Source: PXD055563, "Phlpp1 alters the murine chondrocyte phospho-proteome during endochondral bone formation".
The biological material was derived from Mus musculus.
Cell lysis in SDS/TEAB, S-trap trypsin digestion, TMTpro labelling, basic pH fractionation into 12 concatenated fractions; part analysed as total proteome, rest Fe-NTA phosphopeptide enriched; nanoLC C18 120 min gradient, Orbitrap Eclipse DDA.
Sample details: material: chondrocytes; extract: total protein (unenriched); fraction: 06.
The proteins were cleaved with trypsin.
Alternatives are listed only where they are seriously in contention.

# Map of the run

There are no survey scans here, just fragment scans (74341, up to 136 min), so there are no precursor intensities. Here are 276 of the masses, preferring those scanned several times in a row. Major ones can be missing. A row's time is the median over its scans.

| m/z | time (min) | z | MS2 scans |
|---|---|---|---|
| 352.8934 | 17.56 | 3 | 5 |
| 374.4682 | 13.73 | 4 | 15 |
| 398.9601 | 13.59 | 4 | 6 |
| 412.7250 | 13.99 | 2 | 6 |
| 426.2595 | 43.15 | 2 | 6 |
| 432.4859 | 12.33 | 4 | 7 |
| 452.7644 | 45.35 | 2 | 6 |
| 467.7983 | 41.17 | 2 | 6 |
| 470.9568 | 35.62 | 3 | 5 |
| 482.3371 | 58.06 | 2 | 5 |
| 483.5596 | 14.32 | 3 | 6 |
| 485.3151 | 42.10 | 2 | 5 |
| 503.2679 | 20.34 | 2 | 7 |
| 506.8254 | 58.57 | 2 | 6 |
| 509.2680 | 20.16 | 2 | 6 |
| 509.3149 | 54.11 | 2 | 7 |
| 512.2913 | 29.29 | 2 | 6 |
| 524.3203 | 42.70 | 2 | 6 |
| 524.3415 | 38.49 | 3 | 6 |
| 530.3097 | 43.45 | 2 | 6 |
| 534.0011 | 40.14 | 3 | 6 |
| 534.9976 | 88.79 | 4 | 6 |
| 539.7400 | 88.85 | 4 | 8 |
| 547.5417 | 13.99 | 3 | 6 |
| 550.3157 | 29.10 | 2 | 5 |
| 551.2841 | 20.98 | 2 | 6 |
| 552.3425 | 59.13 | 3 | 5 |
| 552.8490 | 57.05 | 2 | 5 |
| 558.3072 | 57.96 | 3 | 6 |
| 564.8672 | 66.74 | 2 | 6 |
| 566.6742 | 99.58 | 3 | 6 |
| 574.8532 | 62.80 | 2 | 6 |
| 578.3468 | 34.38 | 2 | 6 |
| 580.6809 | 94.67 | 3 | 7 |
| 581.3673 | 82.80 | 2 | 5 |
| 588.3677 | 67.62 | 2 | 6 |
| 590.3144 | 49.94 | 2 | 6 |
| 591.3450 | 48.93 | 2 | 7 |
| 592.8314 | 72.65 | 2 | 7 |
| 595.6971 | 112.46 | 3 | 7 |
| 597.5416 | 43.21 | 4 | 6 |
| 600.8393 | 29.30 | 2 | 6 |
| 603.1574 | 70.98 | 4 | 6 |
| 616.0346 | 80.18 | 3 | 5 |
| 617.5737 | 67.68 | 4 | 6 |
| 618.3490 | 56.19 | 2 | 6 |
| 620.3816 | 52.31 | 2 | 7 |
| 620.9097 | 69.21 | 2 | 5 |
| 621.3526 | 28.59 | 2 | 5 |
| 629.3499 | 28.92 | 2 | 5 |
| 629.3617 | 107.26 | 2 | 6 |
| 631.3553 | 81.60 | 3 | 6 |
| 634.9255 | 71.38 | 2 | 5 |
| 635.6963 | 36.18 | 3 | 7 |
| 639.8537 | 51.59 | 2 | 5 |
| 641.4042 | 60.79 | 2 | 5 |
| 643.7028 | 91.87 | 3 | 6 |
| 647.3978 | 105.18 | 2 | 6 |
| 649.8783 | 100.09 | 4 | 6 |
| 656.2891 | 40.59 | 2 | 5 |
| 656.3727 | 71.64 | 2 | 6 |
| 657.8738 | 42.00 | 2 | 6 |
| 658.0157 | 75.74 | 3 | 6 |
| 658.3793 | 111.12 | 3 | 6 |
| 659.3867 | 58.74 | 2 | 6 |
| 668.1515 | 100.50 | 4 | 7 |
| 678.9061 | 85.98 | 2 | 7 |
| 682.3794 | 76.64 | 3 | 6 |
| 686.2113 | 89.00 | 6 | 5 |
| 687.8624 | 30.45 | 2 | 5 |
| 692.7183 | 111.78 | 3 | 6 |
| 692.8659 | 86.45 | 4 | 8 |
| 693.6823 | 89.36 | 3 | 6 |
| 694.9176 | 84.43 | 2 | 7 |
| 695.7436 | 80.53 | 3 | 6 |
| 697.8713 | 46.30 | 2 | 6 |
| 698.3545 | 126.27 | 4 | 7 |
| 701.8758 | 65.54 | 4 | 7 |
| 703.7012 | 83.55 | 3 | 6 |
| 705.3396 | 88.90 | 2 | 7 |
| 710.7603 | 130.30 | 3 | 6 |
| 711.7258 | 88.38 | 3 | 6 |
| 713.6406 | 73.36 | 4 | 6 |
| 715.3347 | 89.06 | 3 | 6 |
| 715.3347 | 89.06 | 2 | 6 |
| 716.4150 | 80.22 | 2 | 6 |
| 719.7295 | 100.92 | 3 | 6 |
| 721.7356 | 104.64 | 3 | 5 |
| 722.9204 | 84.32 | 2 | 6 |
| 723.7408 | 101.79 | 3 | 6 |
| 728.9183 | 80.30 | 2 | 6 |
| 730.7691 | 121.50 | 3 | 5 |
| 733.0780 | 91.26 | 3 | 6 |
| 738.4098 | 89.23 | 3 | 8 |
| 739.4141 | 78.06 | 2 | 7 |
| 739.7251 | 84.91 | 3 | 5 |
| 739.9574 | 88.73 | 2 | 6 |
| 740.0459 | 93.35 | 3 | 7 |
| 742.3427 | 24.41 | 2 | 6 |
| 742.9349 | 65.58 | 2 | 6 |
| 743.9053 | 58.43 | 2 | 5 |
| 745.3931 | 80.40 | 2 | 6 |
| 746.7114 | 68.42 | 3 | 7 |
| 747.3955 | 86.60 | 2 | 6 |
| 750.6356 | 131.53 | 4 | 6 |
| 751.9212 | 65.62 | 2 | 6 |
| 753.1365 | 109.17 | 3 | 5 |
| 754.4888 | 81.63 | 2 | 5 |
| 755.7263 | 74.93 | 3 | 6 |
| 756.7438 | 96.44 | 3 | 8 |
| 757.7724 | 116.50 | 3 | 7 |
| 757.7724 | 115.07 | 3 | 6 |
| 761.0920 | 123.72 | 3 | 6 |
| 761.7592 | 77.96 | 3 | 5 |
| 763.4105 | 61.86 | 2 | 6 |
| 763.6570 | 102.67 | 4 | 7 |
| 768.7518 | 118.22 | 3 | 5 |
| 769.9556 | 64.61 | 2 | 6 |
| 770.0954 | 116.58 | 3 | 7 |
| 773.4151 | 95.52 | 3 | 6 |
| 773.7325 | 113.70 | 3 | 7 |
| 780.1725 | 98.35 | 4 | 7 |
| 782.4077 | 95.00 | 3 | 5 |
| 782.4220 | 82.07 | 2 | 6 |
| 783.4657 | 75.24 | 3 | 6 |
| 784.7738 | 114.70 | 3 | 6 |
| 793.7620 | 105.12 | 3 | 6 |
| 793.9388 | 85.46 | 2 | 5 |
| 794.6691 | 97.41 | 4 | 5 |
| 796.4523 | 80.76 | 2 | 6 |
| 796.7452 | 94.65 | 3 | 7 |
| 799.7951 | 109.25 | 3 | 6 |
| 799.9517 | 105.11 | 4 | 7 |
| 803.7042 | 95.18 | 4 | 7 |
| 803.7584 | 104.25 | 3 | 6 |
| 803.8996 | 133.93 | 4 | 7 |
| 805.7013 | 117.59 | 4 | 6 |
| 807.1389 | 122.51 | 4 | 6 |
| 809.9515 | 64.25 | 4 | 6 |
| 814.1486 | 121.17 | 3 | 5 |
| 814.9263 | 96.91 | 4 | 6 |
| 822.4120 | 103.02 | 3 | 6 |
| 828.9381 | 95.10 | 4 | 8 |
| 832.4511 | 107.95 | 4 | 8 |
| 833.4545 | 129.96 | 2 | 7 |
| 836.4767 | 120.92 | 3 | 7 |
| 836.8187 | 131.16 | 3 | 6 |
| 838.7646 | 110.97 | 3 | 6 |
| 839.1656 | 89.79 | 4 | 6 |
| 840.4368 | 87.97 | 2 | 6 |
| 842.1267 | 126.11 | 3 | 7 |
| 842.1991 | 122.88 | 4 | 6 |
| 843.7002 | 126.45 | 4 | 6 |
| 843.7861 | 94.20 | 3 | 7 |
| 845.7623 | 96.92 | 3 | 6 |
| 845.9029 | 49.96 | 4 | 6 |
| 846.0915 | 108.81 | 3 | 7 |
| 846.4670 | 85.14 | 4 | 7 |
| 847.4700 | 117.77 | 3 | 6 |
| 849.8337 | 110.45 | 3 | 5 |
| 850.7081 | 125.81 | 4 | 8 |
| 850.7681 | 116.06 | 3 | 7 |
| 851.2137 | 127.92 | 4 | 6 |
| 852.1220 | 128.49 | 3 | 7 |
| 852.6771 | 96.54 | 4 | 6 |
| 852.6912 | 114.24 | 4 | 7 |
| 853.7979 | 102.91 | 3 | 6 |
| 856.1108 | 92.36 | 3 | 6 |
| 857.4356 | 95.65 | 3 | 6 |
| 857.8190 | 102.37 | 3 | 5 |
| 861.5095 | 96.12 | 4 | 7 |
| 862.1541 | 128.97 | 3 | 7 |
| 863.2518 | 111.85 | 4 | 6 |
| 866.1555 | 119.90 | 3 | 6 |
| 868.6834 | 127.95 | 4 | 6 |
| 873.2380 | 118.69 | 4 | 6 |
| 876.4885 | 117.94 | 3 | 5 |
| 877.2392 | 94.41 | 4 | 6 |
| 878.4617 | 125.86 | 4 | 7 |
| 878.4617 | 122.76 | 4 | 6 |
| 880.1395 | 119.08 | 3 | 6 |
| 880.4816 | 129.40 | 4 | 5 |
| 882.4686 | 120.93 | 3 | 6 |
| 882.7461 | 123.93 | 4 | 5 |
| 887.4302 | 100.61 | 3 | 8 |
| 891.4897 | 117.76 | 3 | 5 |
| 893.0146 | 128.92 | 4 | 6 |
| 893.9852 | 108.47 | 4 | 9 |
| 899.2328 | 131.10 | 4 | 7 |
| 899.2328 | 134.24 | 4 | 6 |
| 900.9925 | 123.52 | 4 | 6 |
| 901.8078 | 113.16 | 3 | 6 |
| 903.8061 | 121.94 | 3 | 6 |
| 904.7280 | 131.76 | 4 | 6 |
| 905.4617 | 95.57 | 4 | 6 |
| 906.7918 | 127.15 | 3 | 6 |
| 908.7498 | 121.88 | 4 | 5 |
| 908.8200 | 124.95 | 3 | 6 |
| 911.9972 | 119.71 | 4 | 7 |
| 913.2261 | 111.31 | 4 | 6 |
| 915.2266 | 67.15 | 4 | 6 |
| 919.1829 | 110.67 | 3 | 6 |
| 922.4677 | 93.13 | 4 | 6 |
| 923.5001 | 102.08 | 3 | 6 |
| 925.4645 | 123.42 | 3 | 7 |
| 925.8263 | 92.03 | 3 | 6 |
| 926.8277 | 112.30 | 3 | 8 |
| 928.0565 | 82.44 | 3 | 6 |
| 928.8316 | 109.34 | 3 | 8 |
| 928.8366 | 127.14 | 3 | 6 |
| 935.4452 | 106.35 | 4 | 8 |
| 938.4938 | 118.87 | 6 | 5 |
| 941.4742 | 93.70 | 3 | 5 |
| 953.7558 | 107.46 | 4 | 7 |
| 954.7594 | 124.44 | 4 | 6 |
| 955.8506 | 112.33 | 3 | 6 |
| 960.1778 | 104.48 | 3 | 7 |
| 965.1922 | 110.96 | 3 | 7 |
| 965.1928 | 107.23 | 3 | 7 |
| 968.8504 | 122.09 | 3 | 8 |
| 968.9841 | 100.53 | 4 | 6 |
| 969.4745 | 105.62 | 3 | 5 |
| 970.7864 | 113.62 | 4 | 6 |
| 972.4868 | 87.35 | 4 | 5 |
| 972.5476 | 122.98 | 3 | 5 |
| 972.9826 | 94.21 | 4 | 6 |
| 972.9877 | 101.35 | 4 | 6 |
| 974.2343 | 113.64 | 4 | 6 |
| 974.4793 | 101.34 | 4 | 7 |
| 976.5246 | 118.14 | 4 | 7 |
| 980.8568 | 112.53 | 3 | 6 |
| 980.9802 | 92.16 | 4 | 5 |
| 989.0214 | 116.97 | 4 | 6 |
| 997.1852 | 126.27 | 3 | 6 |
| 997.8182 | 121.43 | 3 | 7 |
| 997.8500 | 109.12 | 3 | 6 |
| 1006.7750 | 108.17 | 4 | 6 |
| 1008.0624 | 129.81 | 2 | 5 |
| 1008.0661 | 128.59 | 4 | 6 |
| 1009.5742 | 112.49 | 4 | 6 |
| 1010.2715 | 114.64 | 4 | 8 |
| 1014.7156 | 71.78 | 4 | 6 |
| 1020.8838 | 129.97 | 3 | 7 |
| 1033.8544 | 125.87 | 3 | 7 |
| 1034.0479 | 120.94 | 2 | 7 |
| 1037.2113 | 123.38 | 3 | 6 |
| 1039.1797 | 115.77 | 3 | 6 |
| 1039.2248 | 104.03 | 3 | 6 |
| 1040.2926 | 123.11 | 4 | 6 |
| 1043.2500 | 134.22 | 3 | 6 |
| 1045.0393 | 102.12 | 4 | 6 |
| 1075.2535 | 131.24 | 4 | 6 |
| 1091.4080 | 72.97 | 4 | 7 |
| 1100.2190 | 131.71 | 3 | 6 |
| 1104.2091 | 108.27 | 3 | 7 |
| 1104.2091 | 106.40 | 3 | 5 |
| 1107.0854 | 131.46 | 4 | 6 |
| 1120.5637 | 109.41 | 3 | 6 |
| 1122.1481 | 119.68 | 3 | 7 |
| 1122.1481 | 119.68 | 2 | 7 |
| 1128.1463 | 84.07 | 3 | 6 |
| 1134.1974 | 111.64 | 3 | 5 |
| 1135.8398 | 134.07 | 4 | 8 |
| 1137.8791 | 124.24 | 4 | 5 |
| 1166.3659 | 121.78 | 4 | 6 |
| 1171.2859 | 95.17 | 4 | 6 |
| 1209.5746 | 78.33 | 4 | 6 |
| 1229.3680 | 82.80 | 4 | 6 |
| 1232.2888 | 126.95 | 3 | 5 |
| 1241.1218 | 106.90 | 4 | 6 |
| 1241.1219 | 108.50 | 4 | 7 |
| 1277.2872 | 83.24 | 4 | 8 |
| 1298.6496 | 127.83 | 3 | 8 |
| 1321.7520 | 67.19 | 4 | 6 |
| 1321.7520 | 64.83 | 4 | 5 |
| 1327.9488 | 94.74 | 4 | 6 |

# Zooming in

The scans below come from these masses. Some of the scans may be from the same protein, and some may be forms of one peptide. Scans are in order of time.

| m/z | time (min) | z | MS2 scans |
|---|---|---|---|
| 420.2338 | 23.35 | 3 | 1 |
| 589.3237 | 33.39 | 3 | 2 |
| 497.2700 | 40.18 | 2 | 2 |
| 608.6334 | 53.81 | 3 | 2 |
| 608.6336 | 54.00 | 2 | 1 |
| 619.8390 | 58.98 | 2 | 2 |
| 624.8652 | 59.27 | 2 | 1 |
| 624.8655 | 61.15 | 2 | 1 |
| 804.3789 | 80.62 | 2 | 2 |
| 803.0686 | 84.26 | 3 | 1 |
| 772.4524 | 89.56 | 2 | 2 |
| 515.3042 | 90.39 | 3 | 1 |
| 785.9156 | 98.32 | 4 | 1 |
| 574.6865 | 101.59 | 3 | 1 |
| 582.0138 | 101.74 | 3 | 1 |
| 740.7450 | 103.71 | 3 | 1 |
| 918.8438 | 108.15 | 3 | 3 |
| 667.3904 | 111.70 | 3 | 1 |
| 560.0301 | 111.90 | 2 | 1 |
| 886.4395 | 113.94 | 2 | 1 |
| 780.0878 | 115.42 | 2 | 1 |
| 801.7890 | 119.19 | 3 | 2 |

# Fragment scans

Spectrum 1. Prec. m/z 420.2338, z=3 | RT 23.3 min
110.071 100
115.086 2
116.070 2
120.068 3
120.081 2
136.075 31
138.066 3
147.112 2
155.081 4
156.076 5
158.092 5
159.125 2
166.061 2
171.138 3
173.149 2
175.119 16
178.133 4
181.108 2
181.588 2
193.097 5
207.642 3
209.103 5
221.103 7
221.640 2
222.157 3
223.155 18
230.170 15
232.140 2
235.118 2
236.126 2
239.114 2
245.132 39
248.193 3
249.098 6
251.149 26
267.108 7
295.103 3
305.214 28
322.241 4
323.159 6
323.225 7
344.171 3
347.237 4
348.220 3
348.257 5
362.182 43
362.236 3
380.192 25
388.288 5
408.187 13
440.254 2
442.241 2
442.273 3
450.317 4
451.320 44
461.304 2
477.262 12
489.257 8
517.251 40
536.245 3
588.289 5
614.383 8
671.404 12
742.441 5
Shortlist:
#1 HLEHAGYK(+304.21) (very high)
From: Phosphomannomutase 2 (Pmm2, Q9Z2M7)
Interpreted peaks: 110.071 (immonium H), 136.075 (immonium Y), 181.108 (HA-CO internal), 209.103 (HA internal), 223.155 (a2), 239.114 (EH-CO internal), 249.098 (EH-H2O internal), 251.149 (b2), 267.108 (EH internal), 305.214 (tag ion), 323.159 (b6 2+), 362.182 (b3-H2O), 380.192 (b3), 440.254 (y5 2+), 451.320 (y1), 489.257 (a4), 517.251 (b4), 588.289 (b5), 614.383 (y2), 671.404 (y3), 742.441 (y4)

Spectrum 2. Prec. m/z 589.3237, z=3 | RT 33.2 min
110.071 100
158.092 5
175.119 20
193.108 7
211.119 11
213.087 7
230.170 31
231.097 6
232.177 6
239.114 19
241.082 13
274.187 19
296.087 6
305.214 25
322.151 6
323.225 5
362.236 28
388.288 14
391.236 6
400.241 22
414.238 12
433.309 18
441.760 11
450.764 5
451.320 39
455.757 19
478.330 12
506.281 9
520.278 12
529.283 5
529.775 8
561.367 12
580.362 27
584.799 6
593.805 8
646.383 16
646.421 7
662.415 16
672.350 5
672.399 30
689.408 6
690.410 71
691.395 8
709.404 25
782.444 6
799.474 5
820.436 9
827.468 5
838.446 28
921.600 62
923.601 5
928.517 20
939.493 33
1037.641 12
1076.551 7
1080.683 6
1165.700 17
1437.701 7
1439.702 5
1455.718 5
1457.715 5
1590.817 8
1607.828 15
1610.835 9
Shortlist:
#1 (+304.21)-GVQTHTEEEK(+304.21) (very high)
From: Follistatin-related protein 1 (Fstl1, Q62356)
Interpreted peaks: 110.071 (immonium H), 211.119 (TH-CO internal), 213.087 (TE-H2O internal), 231.097 (TE internal), 239.114 (TH internal), 305.214 (tag ion), 362.236 (b1), 414.238 (b5 2+), 433.309 (a2), 451.320 (y1), 455.757 (b6-H2O 2+), 520.278 (b7-H2O 2+), 529.283 (b7 2+), 529.775 (y6-H2O 2+), 561.367 (a3), 580.362 (y2), 584.799 (b8-H2O 2+), 593.805 (b8 2+), 662.415 (a4), 672.399 (b4-H2O), 690.410 (b4), 691.395 (y3-H2O), 709.404 (y3), 799.474 (a5), 820.436 (y4-H2O), 827.468 (b5), 838.446 (y4), 928.517 (b6), 939.493 (y5), 1076.551 (y6)

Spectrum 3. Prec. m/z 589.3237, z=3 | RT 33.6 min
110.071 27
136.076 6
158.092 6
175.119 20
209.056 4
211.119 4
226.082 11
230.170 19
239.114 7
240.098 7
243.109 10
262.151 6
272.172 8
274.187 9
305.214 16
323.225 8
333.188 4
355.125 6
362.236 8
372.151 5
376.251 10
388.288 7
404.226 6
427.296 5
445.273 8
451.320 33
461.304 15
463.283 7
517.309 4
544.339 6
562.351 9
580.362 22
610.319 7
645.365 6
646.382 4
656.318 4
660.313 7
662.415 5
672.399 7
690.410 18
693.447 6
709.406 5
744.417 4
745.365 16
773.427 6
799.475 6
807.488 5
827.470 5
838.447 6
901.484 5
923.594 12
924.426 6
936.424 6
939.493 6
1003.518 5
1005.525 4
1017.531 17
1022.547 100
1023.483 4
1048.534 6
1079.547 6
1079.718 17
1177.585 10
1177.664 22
The same precursor as scan 2 and at about the same time. Shared peaks include scan 2's b1, b4, b5, y1, y2, y3, y4 and y5.
Shortlist:
#1 (+304.21)-GVQTHTEEEK(+304.21) (very high)
From: Follistatin-related protein 1 (Fstl1, Q62356)
Interpreted peaks: 110.071 (immonium H), 305.214 (tag ion), 362.236 (b1), 451.320 (y1), 461.304 (b2), 562.351 (y2-H2O), 580.362 (y2), 662.415 (a4), 672.399 (b4-H2O), 690.410 (b4), 709.406 (y3), 799.475 (a5), 827.470 (b5), 838.447 (y4), 939.493 (y5)
Looks chimeric with: (+304.21)-ASM(+15.99)QQQQQLASAR, charge 3, m/z 589.64; its peaks: 175.119 (y1), 333.188 (y3), 404.226 (y4), 463.283 (b2), 517.309 (y5), 610.319 (b3), 645.365 (y6), 773.427 (y7), 901.484 (y8)

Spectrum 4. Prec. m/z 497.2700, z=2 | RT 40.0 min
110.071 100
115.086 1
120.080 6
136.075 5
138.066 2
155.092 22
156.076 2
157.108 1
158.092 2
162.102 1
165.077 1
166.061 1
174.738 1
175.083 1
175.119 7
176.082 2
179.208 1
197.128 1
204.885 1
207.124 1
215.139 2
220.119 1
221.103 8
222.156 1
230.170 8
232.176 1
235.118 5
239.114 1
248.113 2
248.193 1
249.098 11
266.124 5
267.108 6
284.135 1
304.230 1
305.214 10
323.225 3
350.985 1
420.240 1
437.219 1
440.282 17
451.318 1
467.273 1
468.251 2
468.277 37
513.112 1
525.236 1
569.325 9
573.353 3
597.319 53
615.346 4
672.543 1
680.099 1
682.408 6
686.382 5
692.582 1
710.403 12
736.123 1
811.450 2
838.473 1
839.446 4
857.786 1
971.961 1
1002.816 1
Shortlist: unidentified

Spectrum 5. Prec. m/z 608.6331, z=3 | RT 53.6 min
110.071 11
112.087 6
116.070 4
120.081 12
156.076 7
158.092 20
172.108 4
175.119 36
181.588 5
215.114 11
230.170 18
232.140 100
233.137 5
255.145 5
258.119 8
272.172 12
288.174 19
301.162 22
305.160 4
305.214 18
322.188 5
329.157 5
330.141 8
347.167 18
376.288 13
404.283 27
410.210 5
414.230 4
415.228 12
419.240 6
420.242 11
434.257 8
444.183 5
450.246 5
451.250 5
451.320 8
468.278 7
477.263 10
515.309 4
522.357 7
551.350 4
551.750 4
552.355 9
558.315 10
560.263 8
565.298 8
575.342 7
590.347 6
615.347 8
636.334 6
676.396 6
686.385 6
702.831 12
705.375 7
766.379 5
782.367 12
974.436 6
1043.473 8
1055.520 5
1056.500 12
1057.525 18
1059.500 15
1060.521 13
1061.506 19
Shortlist:
#1 (+304.21)-N(+0.98)GLDQGDEDFRPR (very high)
From: Hexosyltransferase (mKIAA1402, Q80TE1)
Interpreted peaks: 112.087 (immonium R-NH3), 120.081 (immonium F), 158.092 (y1-NH3), 175.119 (y1), 255.145 (y2-NH3), 272.172 (y2), 288.174 (y4 2+), 305.214 (tag ion), 410.210 (y6 2+), 420.242 (b1), 477.263 (b2), 551.750 (y9-NH3 2+), 558.315 (y4-NH3), 560.263 (y9 2+), 575.342 (y4), 590.347 (b3), 702.831 (y12 2+), 705.375 (b4), 974.436 (y8-NH3)

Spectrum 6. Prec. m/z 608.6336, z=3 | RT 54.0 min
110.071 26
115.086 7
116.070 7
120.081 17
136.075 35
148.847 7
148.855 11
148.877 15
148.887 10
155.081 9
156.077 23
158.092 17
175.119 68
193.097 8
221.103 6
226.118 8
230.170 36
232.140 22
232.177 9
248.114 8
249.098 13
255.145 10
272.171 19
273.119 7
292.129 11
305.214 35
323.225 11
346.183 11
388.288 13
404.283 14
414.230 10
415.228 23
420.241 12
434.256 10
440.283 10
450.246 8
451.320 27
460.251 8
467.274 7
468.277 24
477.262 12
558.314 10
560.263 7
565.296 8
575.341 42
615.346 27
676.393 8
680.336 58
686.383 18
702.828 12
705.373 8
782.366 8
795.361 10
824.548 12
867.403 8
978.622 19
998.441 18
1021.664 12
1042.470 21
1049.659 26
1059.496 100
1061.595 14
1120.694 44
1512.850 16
Same precursor as scan 5 and at about the same time. Recurring here: scan 5's b1, b2, b4, y1, y2, y4, y9 2+ and y12 2+.
Shortlist:
#1 (+304.21)-N(+0.98)GLDQGDEDFRPR (very high)
From: Hexosyltransferase (mKIAA1402, Q80TE1)
Interpreted peaks: 120.081 (immonium F), 158.092 (y1-NH3), 175.119 (y1), 255.145 (y2-NH3), 272.171 (y2), 305.214 (tag ion), 420.241 (b1), 477.262 (b2), 558.314 (y4-NH3), 560.263 (y9 2+), 575.341 (y4), 702.828 (y12 2+), 705.373 (b4)

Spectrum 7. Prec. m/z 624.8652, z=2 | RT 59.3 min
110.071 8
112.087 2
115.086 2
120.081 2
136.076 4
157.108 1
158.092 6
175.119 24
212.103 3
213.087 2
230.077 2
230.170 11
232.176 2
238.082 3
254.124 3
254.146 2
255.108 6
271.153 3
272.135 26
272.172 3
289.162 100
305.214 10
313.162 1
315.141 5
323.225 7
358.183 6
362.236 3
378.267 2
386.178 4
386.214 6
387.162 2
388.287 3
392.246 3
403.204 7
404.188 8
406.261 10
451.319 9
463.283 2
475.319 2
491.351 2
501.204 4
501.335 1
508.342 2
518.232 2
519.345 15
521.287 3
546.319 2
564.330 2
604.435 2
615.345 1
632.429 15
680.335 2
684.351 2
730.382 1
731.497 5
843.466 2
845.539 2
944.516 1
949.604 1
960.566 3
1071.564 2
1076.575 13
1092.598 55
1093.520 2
Shortlist:
#1 (+304.21)-TLLVNN(+0.98)NR (very high)
From: U2 small nuclear ribonucleoprotein A' (Snrpa1, P57784)
Interpreted peaks: 112.087 (immonium R-NH3), 157.108 (y1-H2O), 158.092 (y1-NH3), 175.119 (y1), 230.077 (NN(+0.98) internal), 271.153 (y2-H2O), 272.135 (y2-NH3), 289.162 (y2), 305.214 (tag ion), 378.267 (a1), 386.178 (y3-H2O), 387.162 (y3-NH3), 404.188 (y3), 406.261 (b1), 491.351 (a2), 501.204 (y4-NH3), 501.335 (b2-H2O), 518.232 (y4), 519.345 (b2), 604.435 (a3), 632.429 (b3), 730.382 (y6), 731.497 (b4), 843.466 (y7), 845.539 (b5), 960.566 (b6)

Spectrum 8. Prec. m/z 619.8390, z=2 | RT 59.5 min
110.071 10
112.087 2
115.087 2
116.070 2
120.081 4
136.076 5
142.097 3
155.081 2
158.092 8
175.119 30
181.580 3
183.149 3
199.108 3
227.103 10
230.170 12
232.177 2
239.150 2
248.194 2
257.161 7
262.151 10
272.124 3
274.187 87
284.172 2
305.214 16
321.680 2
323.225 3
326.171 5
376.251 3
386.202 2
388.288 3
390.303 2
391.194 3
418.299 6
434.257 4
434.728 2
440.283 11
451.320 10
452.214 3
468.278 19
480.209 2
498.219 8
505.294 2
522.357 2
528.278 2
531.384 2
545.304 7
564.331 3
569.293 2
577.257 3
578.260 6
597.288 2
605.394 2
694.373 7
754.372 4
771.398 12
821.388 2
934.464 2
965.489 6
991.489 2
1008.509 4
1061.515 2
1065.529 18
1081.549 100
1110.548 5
Shortlist:
#1 (+304.21)-YPEVGDVR (high)
From: Transmembrane protein 43 (Tmem43, Q9DBS1)
Interpreted peaks: 112.087 (immonium R-NH3), 136.076 (immonium Y), 158.092 (y1-NH3), 175.119 (y1), 199.108 (PE-CO internal), 227.103 (PE internal), 257.161 (y2-NH3), 272.124 (VGD internal), 274.187 (y2), 305.214 (tag ion), 326.171 (PEV internal), 386.202 (y7 2+), 440.283 (a1), 468.278 (b1), 498.219 (PEVGD internal), 528.278 (y5-NH3), 545.304 (y5), 597.288 (PEVGDV internal), 694.373 (b3), 754.372 (y7-NH3), 771.398 (y7), 965.489 (b6)

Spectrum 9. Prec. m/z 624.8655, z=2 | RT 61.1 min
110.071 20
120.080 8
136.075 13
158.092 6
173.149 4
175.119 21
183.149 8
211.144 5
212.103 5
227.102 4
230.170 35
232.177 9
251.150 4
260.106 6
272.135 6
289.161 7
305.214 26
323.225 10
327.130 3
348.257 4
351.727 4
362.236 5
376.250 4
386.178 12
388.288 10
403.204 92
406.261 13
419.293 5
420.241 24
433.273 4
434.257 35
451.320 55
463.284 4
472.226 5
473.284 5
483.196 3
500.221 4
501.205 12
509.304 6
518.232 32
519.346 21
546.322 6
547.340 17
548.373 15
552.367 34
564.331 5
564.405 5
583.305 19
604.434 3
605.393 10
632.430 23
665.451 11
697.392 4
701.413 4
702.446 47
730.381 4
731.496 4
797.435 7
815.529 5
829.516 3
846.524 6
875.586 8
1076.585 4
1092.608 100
Same precursor as scan 7, but 2 min later. A modification may sit on another residue here, which would move the fragments between the two sites. The peaks in common include scan 7's b1, b2, b3, b4, y1, y2, y4 and y6.
Shortlist:
#1 (+304.21)-TLLVN(+0.98)NNR (very high)
From: U2 small nuclear ribonucleoprotein A' (Snrpa1, P57784)
Interpreted peaks: 158.092 (y1-NH3), 175.119 (y1), 272.135 (y2-NH3), 289.161 (y2), 305.214 (tag ion), 386.178 (y3-NH3), 403.204 (y3), 406.261 (b1), 500.221 (y4-H2O), 501.205 (y4-NH3), 518.232 (y4), 519.346 (b2), 604.434 (a3), 632.430 (b3), 730.381 (y6), 731.496 (b4), 846.524 (b5)

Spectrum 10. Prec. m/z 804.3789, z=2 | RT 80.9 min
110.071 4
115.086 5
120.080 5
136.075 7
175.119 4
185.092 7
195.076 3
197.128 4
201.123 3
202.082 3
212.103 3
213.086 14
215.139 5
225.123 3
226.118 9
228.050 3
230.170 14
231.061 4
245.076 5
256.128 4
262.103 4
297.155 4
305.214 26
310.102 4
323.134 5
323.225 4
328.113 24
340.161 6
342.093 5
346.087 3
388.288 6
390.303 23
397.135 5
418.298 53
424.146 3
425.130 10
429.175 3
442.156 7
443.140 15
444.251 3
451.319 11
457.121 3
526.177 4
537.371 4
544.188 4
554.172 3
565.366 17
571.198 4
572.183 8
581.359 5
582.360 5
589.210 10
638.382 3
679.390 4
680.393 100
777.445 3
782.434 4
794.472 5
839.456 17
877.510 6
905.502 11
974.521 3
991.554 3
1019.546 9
Shortlist:
#1 (+304.21)-IFDPQNPDDNE (very high)
From: Crk-like protein (Crkl, P47941)
Interpreted peaks: 120.080 (immonium F), 185.092 (DP-CO internal), 212.103 (NP internal), 213.086 (DP internal), 226.118 (PQ internal), 231.061 (DD internal), 245.076 (y2-NH3), 262.103 (y2), 305.214 (tag ion), 328.113 (PDD internal), 340.161 (PQN internal), 390.303 (a1), 418.298 (b1), 442.156 (NPDD internal), 537.371 (a2), 565.366 (b2), 571.198 (y5-H2O), 572.183 (y5-NH3), 589.210 (y5), 680.393 (b3), 777.445 (b4), 877.510 (a5), 905.502 (b5), 991.554 (a6), 1019.546 (b6)

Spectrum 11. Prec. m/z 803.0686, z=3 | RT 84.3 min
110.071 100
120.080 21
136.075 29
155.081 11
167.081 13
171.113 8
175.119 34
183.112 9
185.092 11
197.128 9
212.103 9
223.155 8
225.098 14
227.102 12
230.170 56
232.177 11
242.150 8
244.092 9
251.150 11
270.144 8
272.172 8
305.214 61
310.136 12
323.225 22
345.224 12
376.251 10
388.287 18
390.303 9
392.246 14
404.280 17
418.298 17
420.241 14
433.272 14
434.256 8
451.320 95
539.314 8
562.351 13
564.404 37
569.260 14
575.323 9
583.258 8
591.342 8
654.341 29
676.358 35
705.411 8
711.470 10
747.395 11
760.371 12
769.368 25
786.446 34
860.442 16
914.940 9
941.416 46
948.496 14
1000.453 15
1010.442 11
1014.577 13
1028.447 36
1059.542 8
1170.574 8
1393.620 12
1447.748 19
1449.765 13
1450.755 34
Shortlist:
#1 (+304.21)-SFDN(+0.98)GDSHLDSSEFLK(+304.21) (very high)
From: Follistatin-related protein 1 (Fstl1, Q62356)
Interpreted peaks: 110.071 (immonium H), 120.080 (immonium F), 305.214 (tag ion), 392.246 (b1), 451.320 (y1), 539.314 (b2), 564.404 (y2), 583.258 (b8 2+), 654.341 (b3), 711.470 (y3), 769.368 (b4), 941.416 (b6), 1000.453 (a7), 1010.442 (b7-H2O), 1014.577 (y6), 1028.447 (b7), 1393.620 (b10), 1449.765 (y10-NH3)

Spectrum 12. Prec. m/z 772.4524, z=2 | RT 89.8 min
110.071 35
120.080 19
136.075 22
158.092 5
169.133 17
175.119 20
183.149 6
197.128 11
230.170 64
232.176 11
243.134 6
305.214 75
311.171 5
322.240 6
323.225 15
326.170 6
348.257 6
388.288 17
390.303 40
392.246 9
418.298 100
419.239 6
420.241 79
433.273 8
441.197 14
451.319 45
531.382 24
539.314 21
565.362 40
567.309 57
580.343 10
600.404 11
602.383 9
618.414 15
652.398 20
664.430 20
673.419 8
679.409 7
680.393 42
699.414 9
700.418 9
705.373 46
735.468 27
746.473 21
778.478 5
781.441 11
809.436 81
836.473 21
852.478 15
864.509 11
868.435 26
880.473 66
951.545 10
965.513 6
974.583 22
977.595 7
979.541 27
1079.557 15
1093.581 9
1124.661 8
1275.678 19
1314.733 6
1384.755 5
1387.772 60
Shortlist:
#1 (+304.21)-DFLEAVNK(+304.21) (very high)
From: 26S proteasome regulatory subunit 7 (Psmc2, P46471)
Interpreted peaks: 120.080 (immonium F), 305.214 (tag ion), 392.246 (a1), 420.241 (b1), 451.319 (y1), 539.314 (a2), 565.362 (y2), 567.309 (b2), 652.398 (a3), 664.430 (y3), 680.393 (b3), 735.468 (y4), 781.441 (a4), 809.436 (b4), 852.478 (a5), 864.509 (y5), 880.473 (b5), 951.545 (a6), 977.595 (y6), 979.541 (b6), 1093.581 (b7), 1124.661 (y7)

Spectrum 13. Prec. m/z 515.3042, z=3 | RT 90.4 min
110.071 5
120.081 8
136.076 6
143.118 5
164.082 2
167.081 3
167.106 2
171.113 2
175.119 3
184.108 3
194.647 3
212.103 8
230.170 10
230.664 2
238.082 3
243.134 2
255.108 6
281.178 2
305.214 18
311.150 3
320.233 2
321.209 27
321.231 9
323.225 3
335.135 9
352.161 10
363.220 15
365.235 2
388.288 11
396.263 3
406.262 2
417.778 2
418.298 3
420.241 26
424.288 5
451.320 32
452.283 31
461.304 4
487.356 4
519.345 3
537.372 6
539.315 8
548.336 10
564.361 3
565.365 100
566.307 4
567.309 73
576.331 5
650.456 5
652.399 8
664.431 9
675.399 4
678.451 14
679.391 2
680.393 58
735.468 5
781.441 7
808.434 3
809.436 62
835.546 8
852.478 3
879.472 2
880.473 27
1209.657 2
The same neutral mass as scan 12, at another charge. Shared peaks include scan 12's b2, b3, b4, b5, y1, y2, y3 and y4.
Shortlist:
#1 (+304.21)-DFLEAVNK(+304.21) (very high)
From: 26S proteasome regulatory subunit 7 (Psmc2, P46471)
Interpreted peaks: 120.081 (immonium F), 143.118 (AV-CO internal), 171.113 (AV internal), 243.134 (LE internal), 305.214 (tag ion), 420.241 (b1), 451.320 (y1), 539.315 (a2), 548.336 (y2-NH3), 565.365 (y2), 567.309 (b2), 652.399 (a3), 664.431 (y3), 680.393 (b3), 735.468 (y4), 781.441 (a4), 809.436 (b4), 852.478 (a5), 880.473 (b5)

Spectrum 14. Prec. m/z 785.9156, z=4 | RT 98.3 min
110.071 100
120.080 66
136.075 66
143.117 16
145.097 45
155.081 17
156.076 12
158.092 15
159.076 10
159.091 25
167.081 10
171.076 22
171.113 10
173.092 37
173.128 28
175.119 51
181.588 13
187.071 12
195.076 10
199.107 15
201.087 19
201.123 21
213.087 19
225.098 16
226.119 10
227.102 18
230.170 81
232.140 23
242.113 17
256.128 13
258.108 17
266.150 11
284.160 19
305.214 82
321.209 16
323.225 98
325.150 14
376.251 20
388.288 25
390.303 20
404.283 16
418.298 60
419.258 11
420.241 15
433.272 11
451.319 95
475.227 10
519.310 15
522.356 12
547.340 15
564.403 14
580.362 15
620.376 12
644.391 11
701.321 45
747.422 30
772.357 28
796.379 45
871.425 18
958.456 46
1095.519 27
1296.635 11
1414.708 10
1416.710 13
Shortlist:
#1 (+304.21)-TATSLAEGLSLVVSPDSIHSVAPENEGR (high)
From: Transmembrane protein 43 (Tmem43, Q9DBS1)
Interpreted peaks: 110.071 (immonium H), 158.092 (y1-NH3), 175.119 (y1), 232.140 (y2), 258.108 (AEG internal), 266.150 (VSP-H2O internal), 284.160 (VSP internal), 305.214 (tag ion), 475.227 (y4), 701.321 (y6), 772.357 (y7), 871.425 (y8), 958.456 (y9), 1095.519 (y10)

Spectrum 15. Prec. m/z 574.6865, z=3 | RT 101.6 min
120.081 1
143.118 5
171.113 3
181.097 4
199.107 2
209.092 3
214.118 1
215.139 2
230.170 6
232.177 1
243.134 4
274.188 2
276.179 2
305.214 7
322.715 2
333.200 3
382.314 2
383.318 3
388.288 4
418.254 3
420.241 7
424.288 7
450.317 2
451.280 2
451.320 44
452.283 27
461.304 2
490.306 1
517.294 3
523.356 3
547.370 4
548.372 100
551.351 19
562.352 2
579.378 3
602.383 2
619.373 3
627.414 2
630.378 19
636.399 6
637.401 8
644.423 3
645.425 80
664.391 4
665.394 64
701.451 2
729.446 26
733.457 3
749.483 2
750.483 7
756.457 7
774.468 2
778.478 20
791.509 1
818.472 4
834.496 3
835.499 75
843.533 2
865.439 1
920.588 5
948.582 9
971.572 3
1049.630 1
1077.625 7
Shortlist:
#1 (+304.21)-FVNLGIEPPK(+304.21) (very high)
From: 26S proteasome regulatory subunit 7 (Psmc2, P46471)
Interpreted peaks: 120.081 (immonium F), 143.118 (LG-CO internal), 171.113 (LG internal), 214.118 (VN internal), 215.139 (IE-CO internal), 243.134 (IE internal), 305.214 (tag ion), 424.288 (a1), 451.320 (y1), 452.283 (b1), 523.356 (a2), 548.372 (y2), 551.351 (b2), 627.414 (y3-H2O), 637.401 (a3), 645.425 (y3), 665.394 (b3), 750.483 (a4), 756.457 (y4-H2O), 774.468 (y4), 778.478 (b4), 818.472 (b5-NH3), 835.499 (b5), 920.588 (a6), 948.582 (b6), 1049.630 (a7), 1077.625 (b7)

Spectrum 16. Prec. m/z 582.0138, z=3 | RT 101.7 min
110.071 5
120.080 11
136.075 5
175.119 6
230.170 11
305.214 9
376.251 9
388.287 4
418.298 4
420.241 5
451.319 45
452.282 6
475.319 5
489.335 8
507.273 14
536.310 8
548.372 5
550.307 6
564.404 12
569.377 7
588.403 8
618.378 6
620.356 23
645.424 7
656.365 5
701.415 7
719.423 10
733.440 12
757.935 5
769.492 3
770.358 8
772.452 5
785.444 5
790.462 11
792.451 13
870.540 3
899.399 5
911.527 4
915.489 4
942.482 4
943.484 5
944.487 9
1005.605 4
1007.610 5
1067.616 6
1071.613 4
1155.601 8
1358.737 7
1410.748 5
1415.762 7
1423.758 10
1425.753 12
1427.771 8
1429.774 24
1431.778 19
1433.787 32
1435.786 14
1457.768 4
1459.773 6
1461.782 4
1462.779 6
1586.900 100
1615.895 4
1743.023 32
Shortlist:
#1 (+304.21)-FVNLGIEPPK(+304.21) with a sodium ion in place of a proton (+21.982 Da); the site is not settled (very low)
From: 26S proteasome regulatory subunit 7 (Psmc2, P46471), if the peptide is right
Interpreted peaks: 120.080 (immonium F), 305.214 (tag ion), 451.319 (y1), 452.282 (b1), 548.372 (y2), 645.424 (y3)

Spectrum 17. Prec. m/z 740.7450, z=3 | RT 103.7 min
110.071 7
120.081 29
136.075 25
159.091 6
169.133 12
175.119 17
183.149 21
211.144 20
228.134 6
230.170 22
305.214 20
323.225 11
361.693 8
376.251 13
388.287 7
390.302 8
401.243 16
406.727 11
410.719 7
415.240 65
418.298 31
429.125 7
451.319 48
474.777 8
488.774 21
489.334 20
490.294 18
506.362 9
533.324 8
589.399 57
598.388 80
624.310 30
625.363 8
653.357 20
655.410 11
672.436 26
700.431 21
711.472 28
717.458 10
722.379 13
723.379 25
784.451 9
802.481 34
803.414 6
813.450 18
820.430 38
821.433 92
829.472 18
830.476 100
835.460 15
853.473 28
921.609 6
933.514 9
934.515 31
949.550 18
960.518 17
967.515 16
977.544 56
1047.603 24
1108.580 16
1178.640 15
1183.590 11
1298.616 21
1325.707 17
Shortlist:
#1 (+304.21)-ANYSLNTDDPLIFK(+304.21) selected as M+1 (very high)
From: Adenosine deaminase (Ada, P03958)
Interpreted peaks: 120.081 (immonium F), 136.075 (immonium Y), 305.214 (tag ion), 376.251 (b1), 451.319 (y1), 490.294 (b2), 598.388 (y2), 625.363 (a3), 653.357 (b3), 711.472 (y3), 722.379 (b4-H2O), 723.379 (b4-H2O isotope), 835.460 (b5-H2O), 853.473 (b5), 921.609 (y5), 967.515 (b6), 1183.590 (b8), 1298.616 (b9)

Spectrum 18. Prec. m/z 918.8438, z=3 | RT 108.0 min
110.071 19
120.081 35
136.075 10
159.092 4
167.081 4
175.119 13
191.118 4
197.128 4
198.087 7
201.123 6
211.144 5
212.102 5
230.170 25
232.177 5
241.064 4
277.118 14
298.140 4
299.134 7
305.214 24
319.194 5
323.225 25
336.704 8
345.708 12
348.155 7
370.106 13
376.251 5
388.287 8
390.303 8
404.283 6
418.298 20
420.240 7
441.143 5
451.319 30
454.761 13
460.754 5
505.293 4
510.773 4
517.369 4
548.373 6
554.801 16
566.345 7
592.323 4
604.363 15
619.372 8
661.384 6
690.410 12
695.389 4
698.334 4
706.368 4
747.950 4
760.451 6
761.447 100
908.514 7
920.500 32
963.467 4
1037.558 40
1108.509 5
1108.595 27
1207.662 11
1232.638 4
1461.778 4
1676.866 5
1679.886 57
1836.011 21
Shortlist:
#1 (+304.21)-INSAAFEAVVVTNTIPQEDK(+304.21) (very high)
From: Ribose-phosphate pyrophosphokinase 2 (Prps2, Q9CS42)
Interpreted peaks: 120.081 (immonium F), 201.123 (VT internal), 211.144 (IP internal), 277.118 (FE internal), 305.214 (tag ion), 348.155 (AFE internal), 390.303 (a1), 418.298 (b1), 451.319 (y1), 460.754 (y5 2+), 566.345 (y2), 619.372 (b3), 690.410 (b4), 695.389 (y3), 761.447 (b5), 908.514 (b6), 920.500 (y5), 1037.558 (b7), 1108.595 (b8), 1207.662 (b9)

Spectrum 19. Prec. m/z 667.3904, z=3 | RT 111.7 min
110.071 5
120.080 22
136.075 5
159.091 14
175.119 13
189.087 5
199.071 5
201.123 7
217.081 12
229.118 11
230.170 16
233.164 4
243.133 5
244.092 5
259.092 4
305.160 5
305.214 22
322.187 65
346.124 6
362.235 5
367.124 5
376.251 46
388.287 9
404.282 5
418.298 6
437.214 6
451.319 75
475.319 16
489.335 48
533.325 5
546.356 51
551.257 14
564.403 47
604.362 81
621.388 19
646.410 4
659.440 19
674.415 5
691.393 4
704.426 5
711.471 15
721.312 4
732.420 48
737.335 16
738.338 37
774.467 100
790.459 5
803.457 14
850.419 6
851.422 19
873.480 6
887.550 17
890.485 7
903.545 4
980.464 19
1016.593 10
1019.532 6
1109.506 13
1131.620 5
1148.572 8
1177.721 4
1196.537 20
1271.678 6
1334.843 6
Shortlist:
#1 (+304.21)-GLALDLEDGTFIK(+304.21) (very high)
From: 5'-nucleotidase domain-containing protein 1 (Nt5dc1, Q8C5P5)
Interpreted peaks: 120.080 (immonium F), 305.214 (tag ion), 362.235 (b1), 451.319 (y1), 475.319 (b2), 546.356 (b3), 564.403 (y2), 659.440 (b4), 711.471 (y3), 774.467 (b5), 887.550 (b6), 1016.593 (b7), 1131.620 (b8), 1271.678 (b10-H2O)
Looks chimeric with: (+304.21)-ALDQASEEIWNDFR, charge 3, m/z 666.67; its peaks: 175.119 (y1), 322.187 (y2), 437.214 (y3), 489.335 (b2), 551.257 (y4), 604.362 (b3), 732.420 (b4), 737.335 (y5), 803.457 (b5), 850.419 (y6), 890.485 (b6), 1019.532 (b7), 1148.572 (b8)

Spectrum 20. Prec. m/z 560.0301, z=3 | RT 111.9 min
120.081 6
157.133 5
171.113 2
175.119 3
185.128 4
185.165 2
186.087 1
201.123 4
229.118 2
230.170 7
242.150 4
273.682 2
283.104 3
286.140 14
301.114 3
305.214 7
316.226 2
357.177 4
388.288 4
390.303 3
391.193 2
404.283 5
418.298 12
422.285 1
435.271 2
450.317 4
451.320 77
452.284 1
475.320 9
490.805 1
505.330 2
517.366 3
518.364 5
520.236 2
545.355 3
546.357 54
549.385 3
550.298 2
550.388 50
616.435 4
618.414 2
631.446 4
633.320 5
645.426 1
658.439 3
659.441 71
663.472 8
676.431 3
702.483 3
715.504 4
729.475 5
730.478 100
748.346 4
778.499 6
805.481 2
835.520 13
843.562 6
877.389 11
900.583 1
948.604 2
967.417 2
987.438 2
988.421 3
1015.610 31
Shortlist:
#1 (+304.21)-IGAIAIGDLVK(+304.21) (very high)
From: T-complex protein 1 subunit beta (Cct2, P80314)
Interpreted peaks: 157.133 (AI-CO internal), 171.113 (IG internal), 185.128 (AI internal), 201.123 (DL-CO internal), 229.118 (DL internal), 242.150 (GAI internal), 286.140 (IGD internal), 305.214 (tag ion), 357.177 (AIGD internal), 390.303 (a1), 418.298 (b1), 451.320 (y1), 475.320 (b2), 518.364 (a3), 546.357 (b3), 550.388 (y2), 631.446 (a4), 659.441 (b4), 663.472 (y3), 702.483 (a5), 730.478 (b5), 778.499 (y4), 835.520 (y5), 843.562 (b6), 900.583 (b7), 948.604 (y6), 1015.610 (b8)

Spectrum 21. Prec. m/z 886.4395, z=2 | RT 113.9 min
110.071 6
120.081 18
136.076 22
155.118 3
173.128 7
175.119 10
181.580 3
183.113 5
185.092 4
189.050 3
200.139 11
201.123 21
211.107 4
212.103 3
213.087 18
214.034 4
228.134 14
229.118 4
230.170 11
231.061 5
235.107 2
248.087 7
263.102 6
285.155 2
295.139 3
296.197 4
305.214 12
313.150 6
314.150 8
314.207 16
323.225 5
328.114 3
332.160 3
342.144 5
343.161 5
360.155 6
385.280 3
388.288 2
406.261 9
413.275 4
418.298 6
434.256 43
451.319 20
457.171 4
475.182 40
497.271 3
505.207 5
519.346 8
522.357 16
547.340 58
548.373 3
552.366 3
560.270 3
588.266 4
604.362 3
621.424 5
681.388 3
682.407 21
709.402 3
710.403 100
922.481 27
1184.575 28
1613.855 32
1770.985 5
Shortlist:
#1 (+304.21)-ELYPDFDLNLND (moderate)
From: DNA repair protein SWI5 homolog (Swi5, Q8K3D3), if the peptide is right
Interpreted peaks: 120.081 (immonium F), 136.076 (immonium Y), 185.092 (PD-CO internal), 200.139 (LN-CO internal), 201.123 (DL-CO internal), 213.087 (PD internal), 228.134 (LN internal), 229.118 (DL internal), 231.061 (y2-NH3), 235.107 (DF-CO internal), 248.087 (y2), 263.102 (DF internal), 305.214 (tag ion), 343.161 (y3-H2O), 360.155 (PDF internal), 406.261 (a1), 434.256 (b1), 475.182 (PDFD internal), 519.346 (a2), 547.340 (b2), 588.266 (PDFDL internal), 682.407 (a3), 710.403 (b3), 922.481 (b5), 1184.575 (b7)

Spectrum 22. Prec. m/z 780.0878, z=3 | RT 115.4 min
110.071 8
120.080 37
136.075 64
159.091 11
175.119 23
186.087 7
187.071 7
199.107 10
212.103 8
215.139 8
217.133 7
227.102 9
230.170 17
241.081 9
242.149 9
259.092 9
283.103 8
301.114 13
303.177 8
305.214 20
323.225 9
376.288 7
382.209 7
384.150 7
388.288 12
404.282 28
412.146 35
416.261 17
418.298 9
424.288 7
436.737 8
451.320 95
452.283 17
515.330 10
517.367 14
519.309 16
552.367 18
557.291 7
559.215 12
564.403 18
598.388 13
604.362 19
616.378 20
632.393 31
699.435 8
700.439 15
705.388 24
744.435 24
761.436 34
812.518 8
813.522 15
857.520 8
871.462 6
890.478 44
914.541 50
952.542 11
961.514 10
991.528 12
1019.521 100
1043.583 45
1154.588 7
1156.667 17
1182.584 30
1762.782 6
Shortlist:
#1 (+304.21)-VLDEEEYIEGLQTVIQR (very high)
From: Splicing factor ESS-2 homolog (Ess2, O70279)
Interpreted peaks: 136.075 (immonium Y), 175.119 (y1), 187.071 (EG internal), 241.081 (EE-H2O internal), 242.149 (LQ internal), 259.092 (EE internal), 303.177 (y2), 305.214 (tag ion), 376.288 (a1), 404.282 (b1), 416.261 (y3), 515.330 (y4), 517.367 (b2), 616.378 (y5), 632.393 (b3), 744.435 (y6), 761.436 (b4), 857.520 (y7), 890.478 (b5), 914.541 (y8), 991.528 (a6), 1019.521 (b6), 1043.583 (y9), 1154.588 (a7), 1156.667 (y10), 1182.584 (b7)

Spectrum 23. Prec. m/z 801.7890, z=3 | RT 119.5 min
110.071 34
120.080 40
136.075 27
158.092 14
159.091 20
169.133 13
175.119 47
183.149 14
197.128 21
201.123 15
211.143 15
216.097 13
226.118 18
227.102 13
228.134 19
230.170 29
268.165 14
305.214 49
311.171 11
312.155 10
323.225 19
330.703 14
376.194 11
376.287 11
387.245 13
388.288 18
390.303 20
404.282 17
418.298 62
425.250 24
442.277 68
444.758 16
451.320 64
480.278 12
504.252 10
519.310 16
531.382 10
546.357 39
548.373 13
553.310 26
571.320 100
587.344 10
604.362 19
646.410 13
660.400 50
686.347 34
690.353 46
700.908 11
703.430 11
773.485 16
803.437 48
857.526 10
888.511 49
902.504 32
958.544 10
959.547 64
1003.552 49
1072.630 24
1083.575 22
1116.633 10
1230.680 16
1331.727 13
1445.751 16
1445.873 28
Shortlist:
#1 (+304.21)-LQNLDALTNLTVLSVQSNR (very high)
From: Protein phosphatase 1 regulatory subunit 7 (Ppp1r7, Q3UM45)
Interpreted peaks: 158.092 (y1-NH3), 175.119 (y1), 305.214 (tag ion), 376.194 (y3), 390.303 (a1), 418.298 (b1), 504.252 (y4), 546.357 (b2), 660.400 (b3), 690.353 (y6), 773.485 (b4), 803.437 (y7), 888.511 (b5), 902.504 (y8), 959.547 (b6), 1003.552 (y9), 1072.630 (b7), 1116.633 (y10), 1230.680 (y11), 1331.727 (y12)

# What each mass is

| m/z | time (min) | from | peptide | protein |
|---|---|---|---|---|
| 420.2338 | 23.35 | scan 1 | HLEHAGYK(+304.21) | Pmm2 |
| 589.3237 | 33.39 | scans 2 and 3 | (+304.21)-GVQTHTEEEK(+304.21) | Fstl1 |
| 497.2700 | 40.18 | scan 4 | not assigned | - |
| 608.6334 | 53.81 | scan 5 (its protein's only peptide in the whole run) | (+304.21)-N(+0.98)GLDQGDEDFRPR | Hexosyltransferase (Q80TE1) (rests on one peptide) |
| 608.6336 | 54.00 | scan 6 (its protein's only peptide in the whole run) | (+304.21)-N(+0.98)GLDQGDEDFRPR | Hexosyltransferase (Q80TE1) (rests on one peptide) |
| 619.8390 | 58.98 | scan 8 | (+304.21)-YPEVGDVR | Tmem43 |
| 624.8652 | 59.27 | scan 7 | (+304.21)-TLLVNN(+0.98)NR | Snrpa1 |
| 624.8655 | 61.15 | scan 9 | (+304.21)-TLLVN(+0.98)NNR | Snrpa1 |
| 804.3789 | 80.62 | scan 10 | (+304.21)-IFDPQNPDDNE | Crkl |
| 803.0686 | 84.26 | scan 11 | (+304.21)-SFDN(+0.98)GDSHLDSSEFLK(+304.21) | Fstl1 |
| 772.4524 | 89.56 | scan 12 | (+304.21)-DFLEAVNK(+304.21) | Psmc2 |
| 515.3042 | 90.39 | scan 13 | (+304.21)-DFLEAVNK(+304.21) | Psmc2 |
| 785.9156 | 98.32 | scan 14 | (+304.21)-TATSLAEGLSLVVSPDSIHSVAPENEGR | Tmem43 |
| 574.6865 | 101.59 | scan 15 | (+304.21)-FVNLGIEPPK(+304.21) | Psmc2 |
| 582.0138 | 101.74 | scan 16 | (+304.21)-FVNLGIEPPK(+304.21) plus a sodium ion in place of a proton (+21.982 Da), site not determined (only a guess) | Psmc2, if the peptide is right |
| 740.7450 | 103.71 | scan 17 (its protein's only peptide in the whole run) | (+304.21)-ANYSLNTDDPLIFK(+304.21) selected as M+1 | Ada (rests on one peptide) |
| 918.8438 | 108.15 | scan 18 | (+304.21)-INSAAFEAVVVTNTIPQEDK(+304.21) | Prps2 |
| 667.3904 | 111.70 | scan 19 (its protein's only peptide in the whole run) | (+304.21)-GLALDLEDGTFIK(+304.21) | Nt5dc1 (rests on one peptide) |
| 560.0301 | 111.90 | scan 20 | (+304.21)-IGAIAIGDLVK(+304.21) | Cct2 |
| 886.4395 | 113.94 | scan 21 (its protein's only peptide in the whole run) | (+304.21)-ELYPDFDLNLND (uncertain) | Swi5, if the peptide is right (rests on one peptide) |
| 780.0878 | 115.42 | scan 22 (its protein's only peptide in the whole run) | (+304.21)-VLDEEEYIEGLQTVIQR | Ess2 (rests on one peptide) |
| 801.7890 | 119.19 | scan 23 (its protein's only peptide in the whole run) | (+304.21)-LQNLDALTNLTVLSVQSNR | Ppp1r7 (rests on one peptide) |

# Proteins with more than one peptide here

- Scans 2, 3 and 11: 2 peptides of Follistatin-related protein 1 (Fstl1, Q62356). These scans cover residues 153-168 and 272-281 of its 306 residues.
- Scans 8 and 14: 2 peptides of Transmembrane protein 43 (Tmem43, Q9DBS1). These scans cover residues 60-87 and 233-240 of its 400 residues.
- Scans 12, 13 and 15: 2 peptides of 26S proteasome regulatory subunit 7 (Psmc2, P46471). These scans cover residues 201-210 and 408-415 of its 433 residues. Scan 16 may belong here too.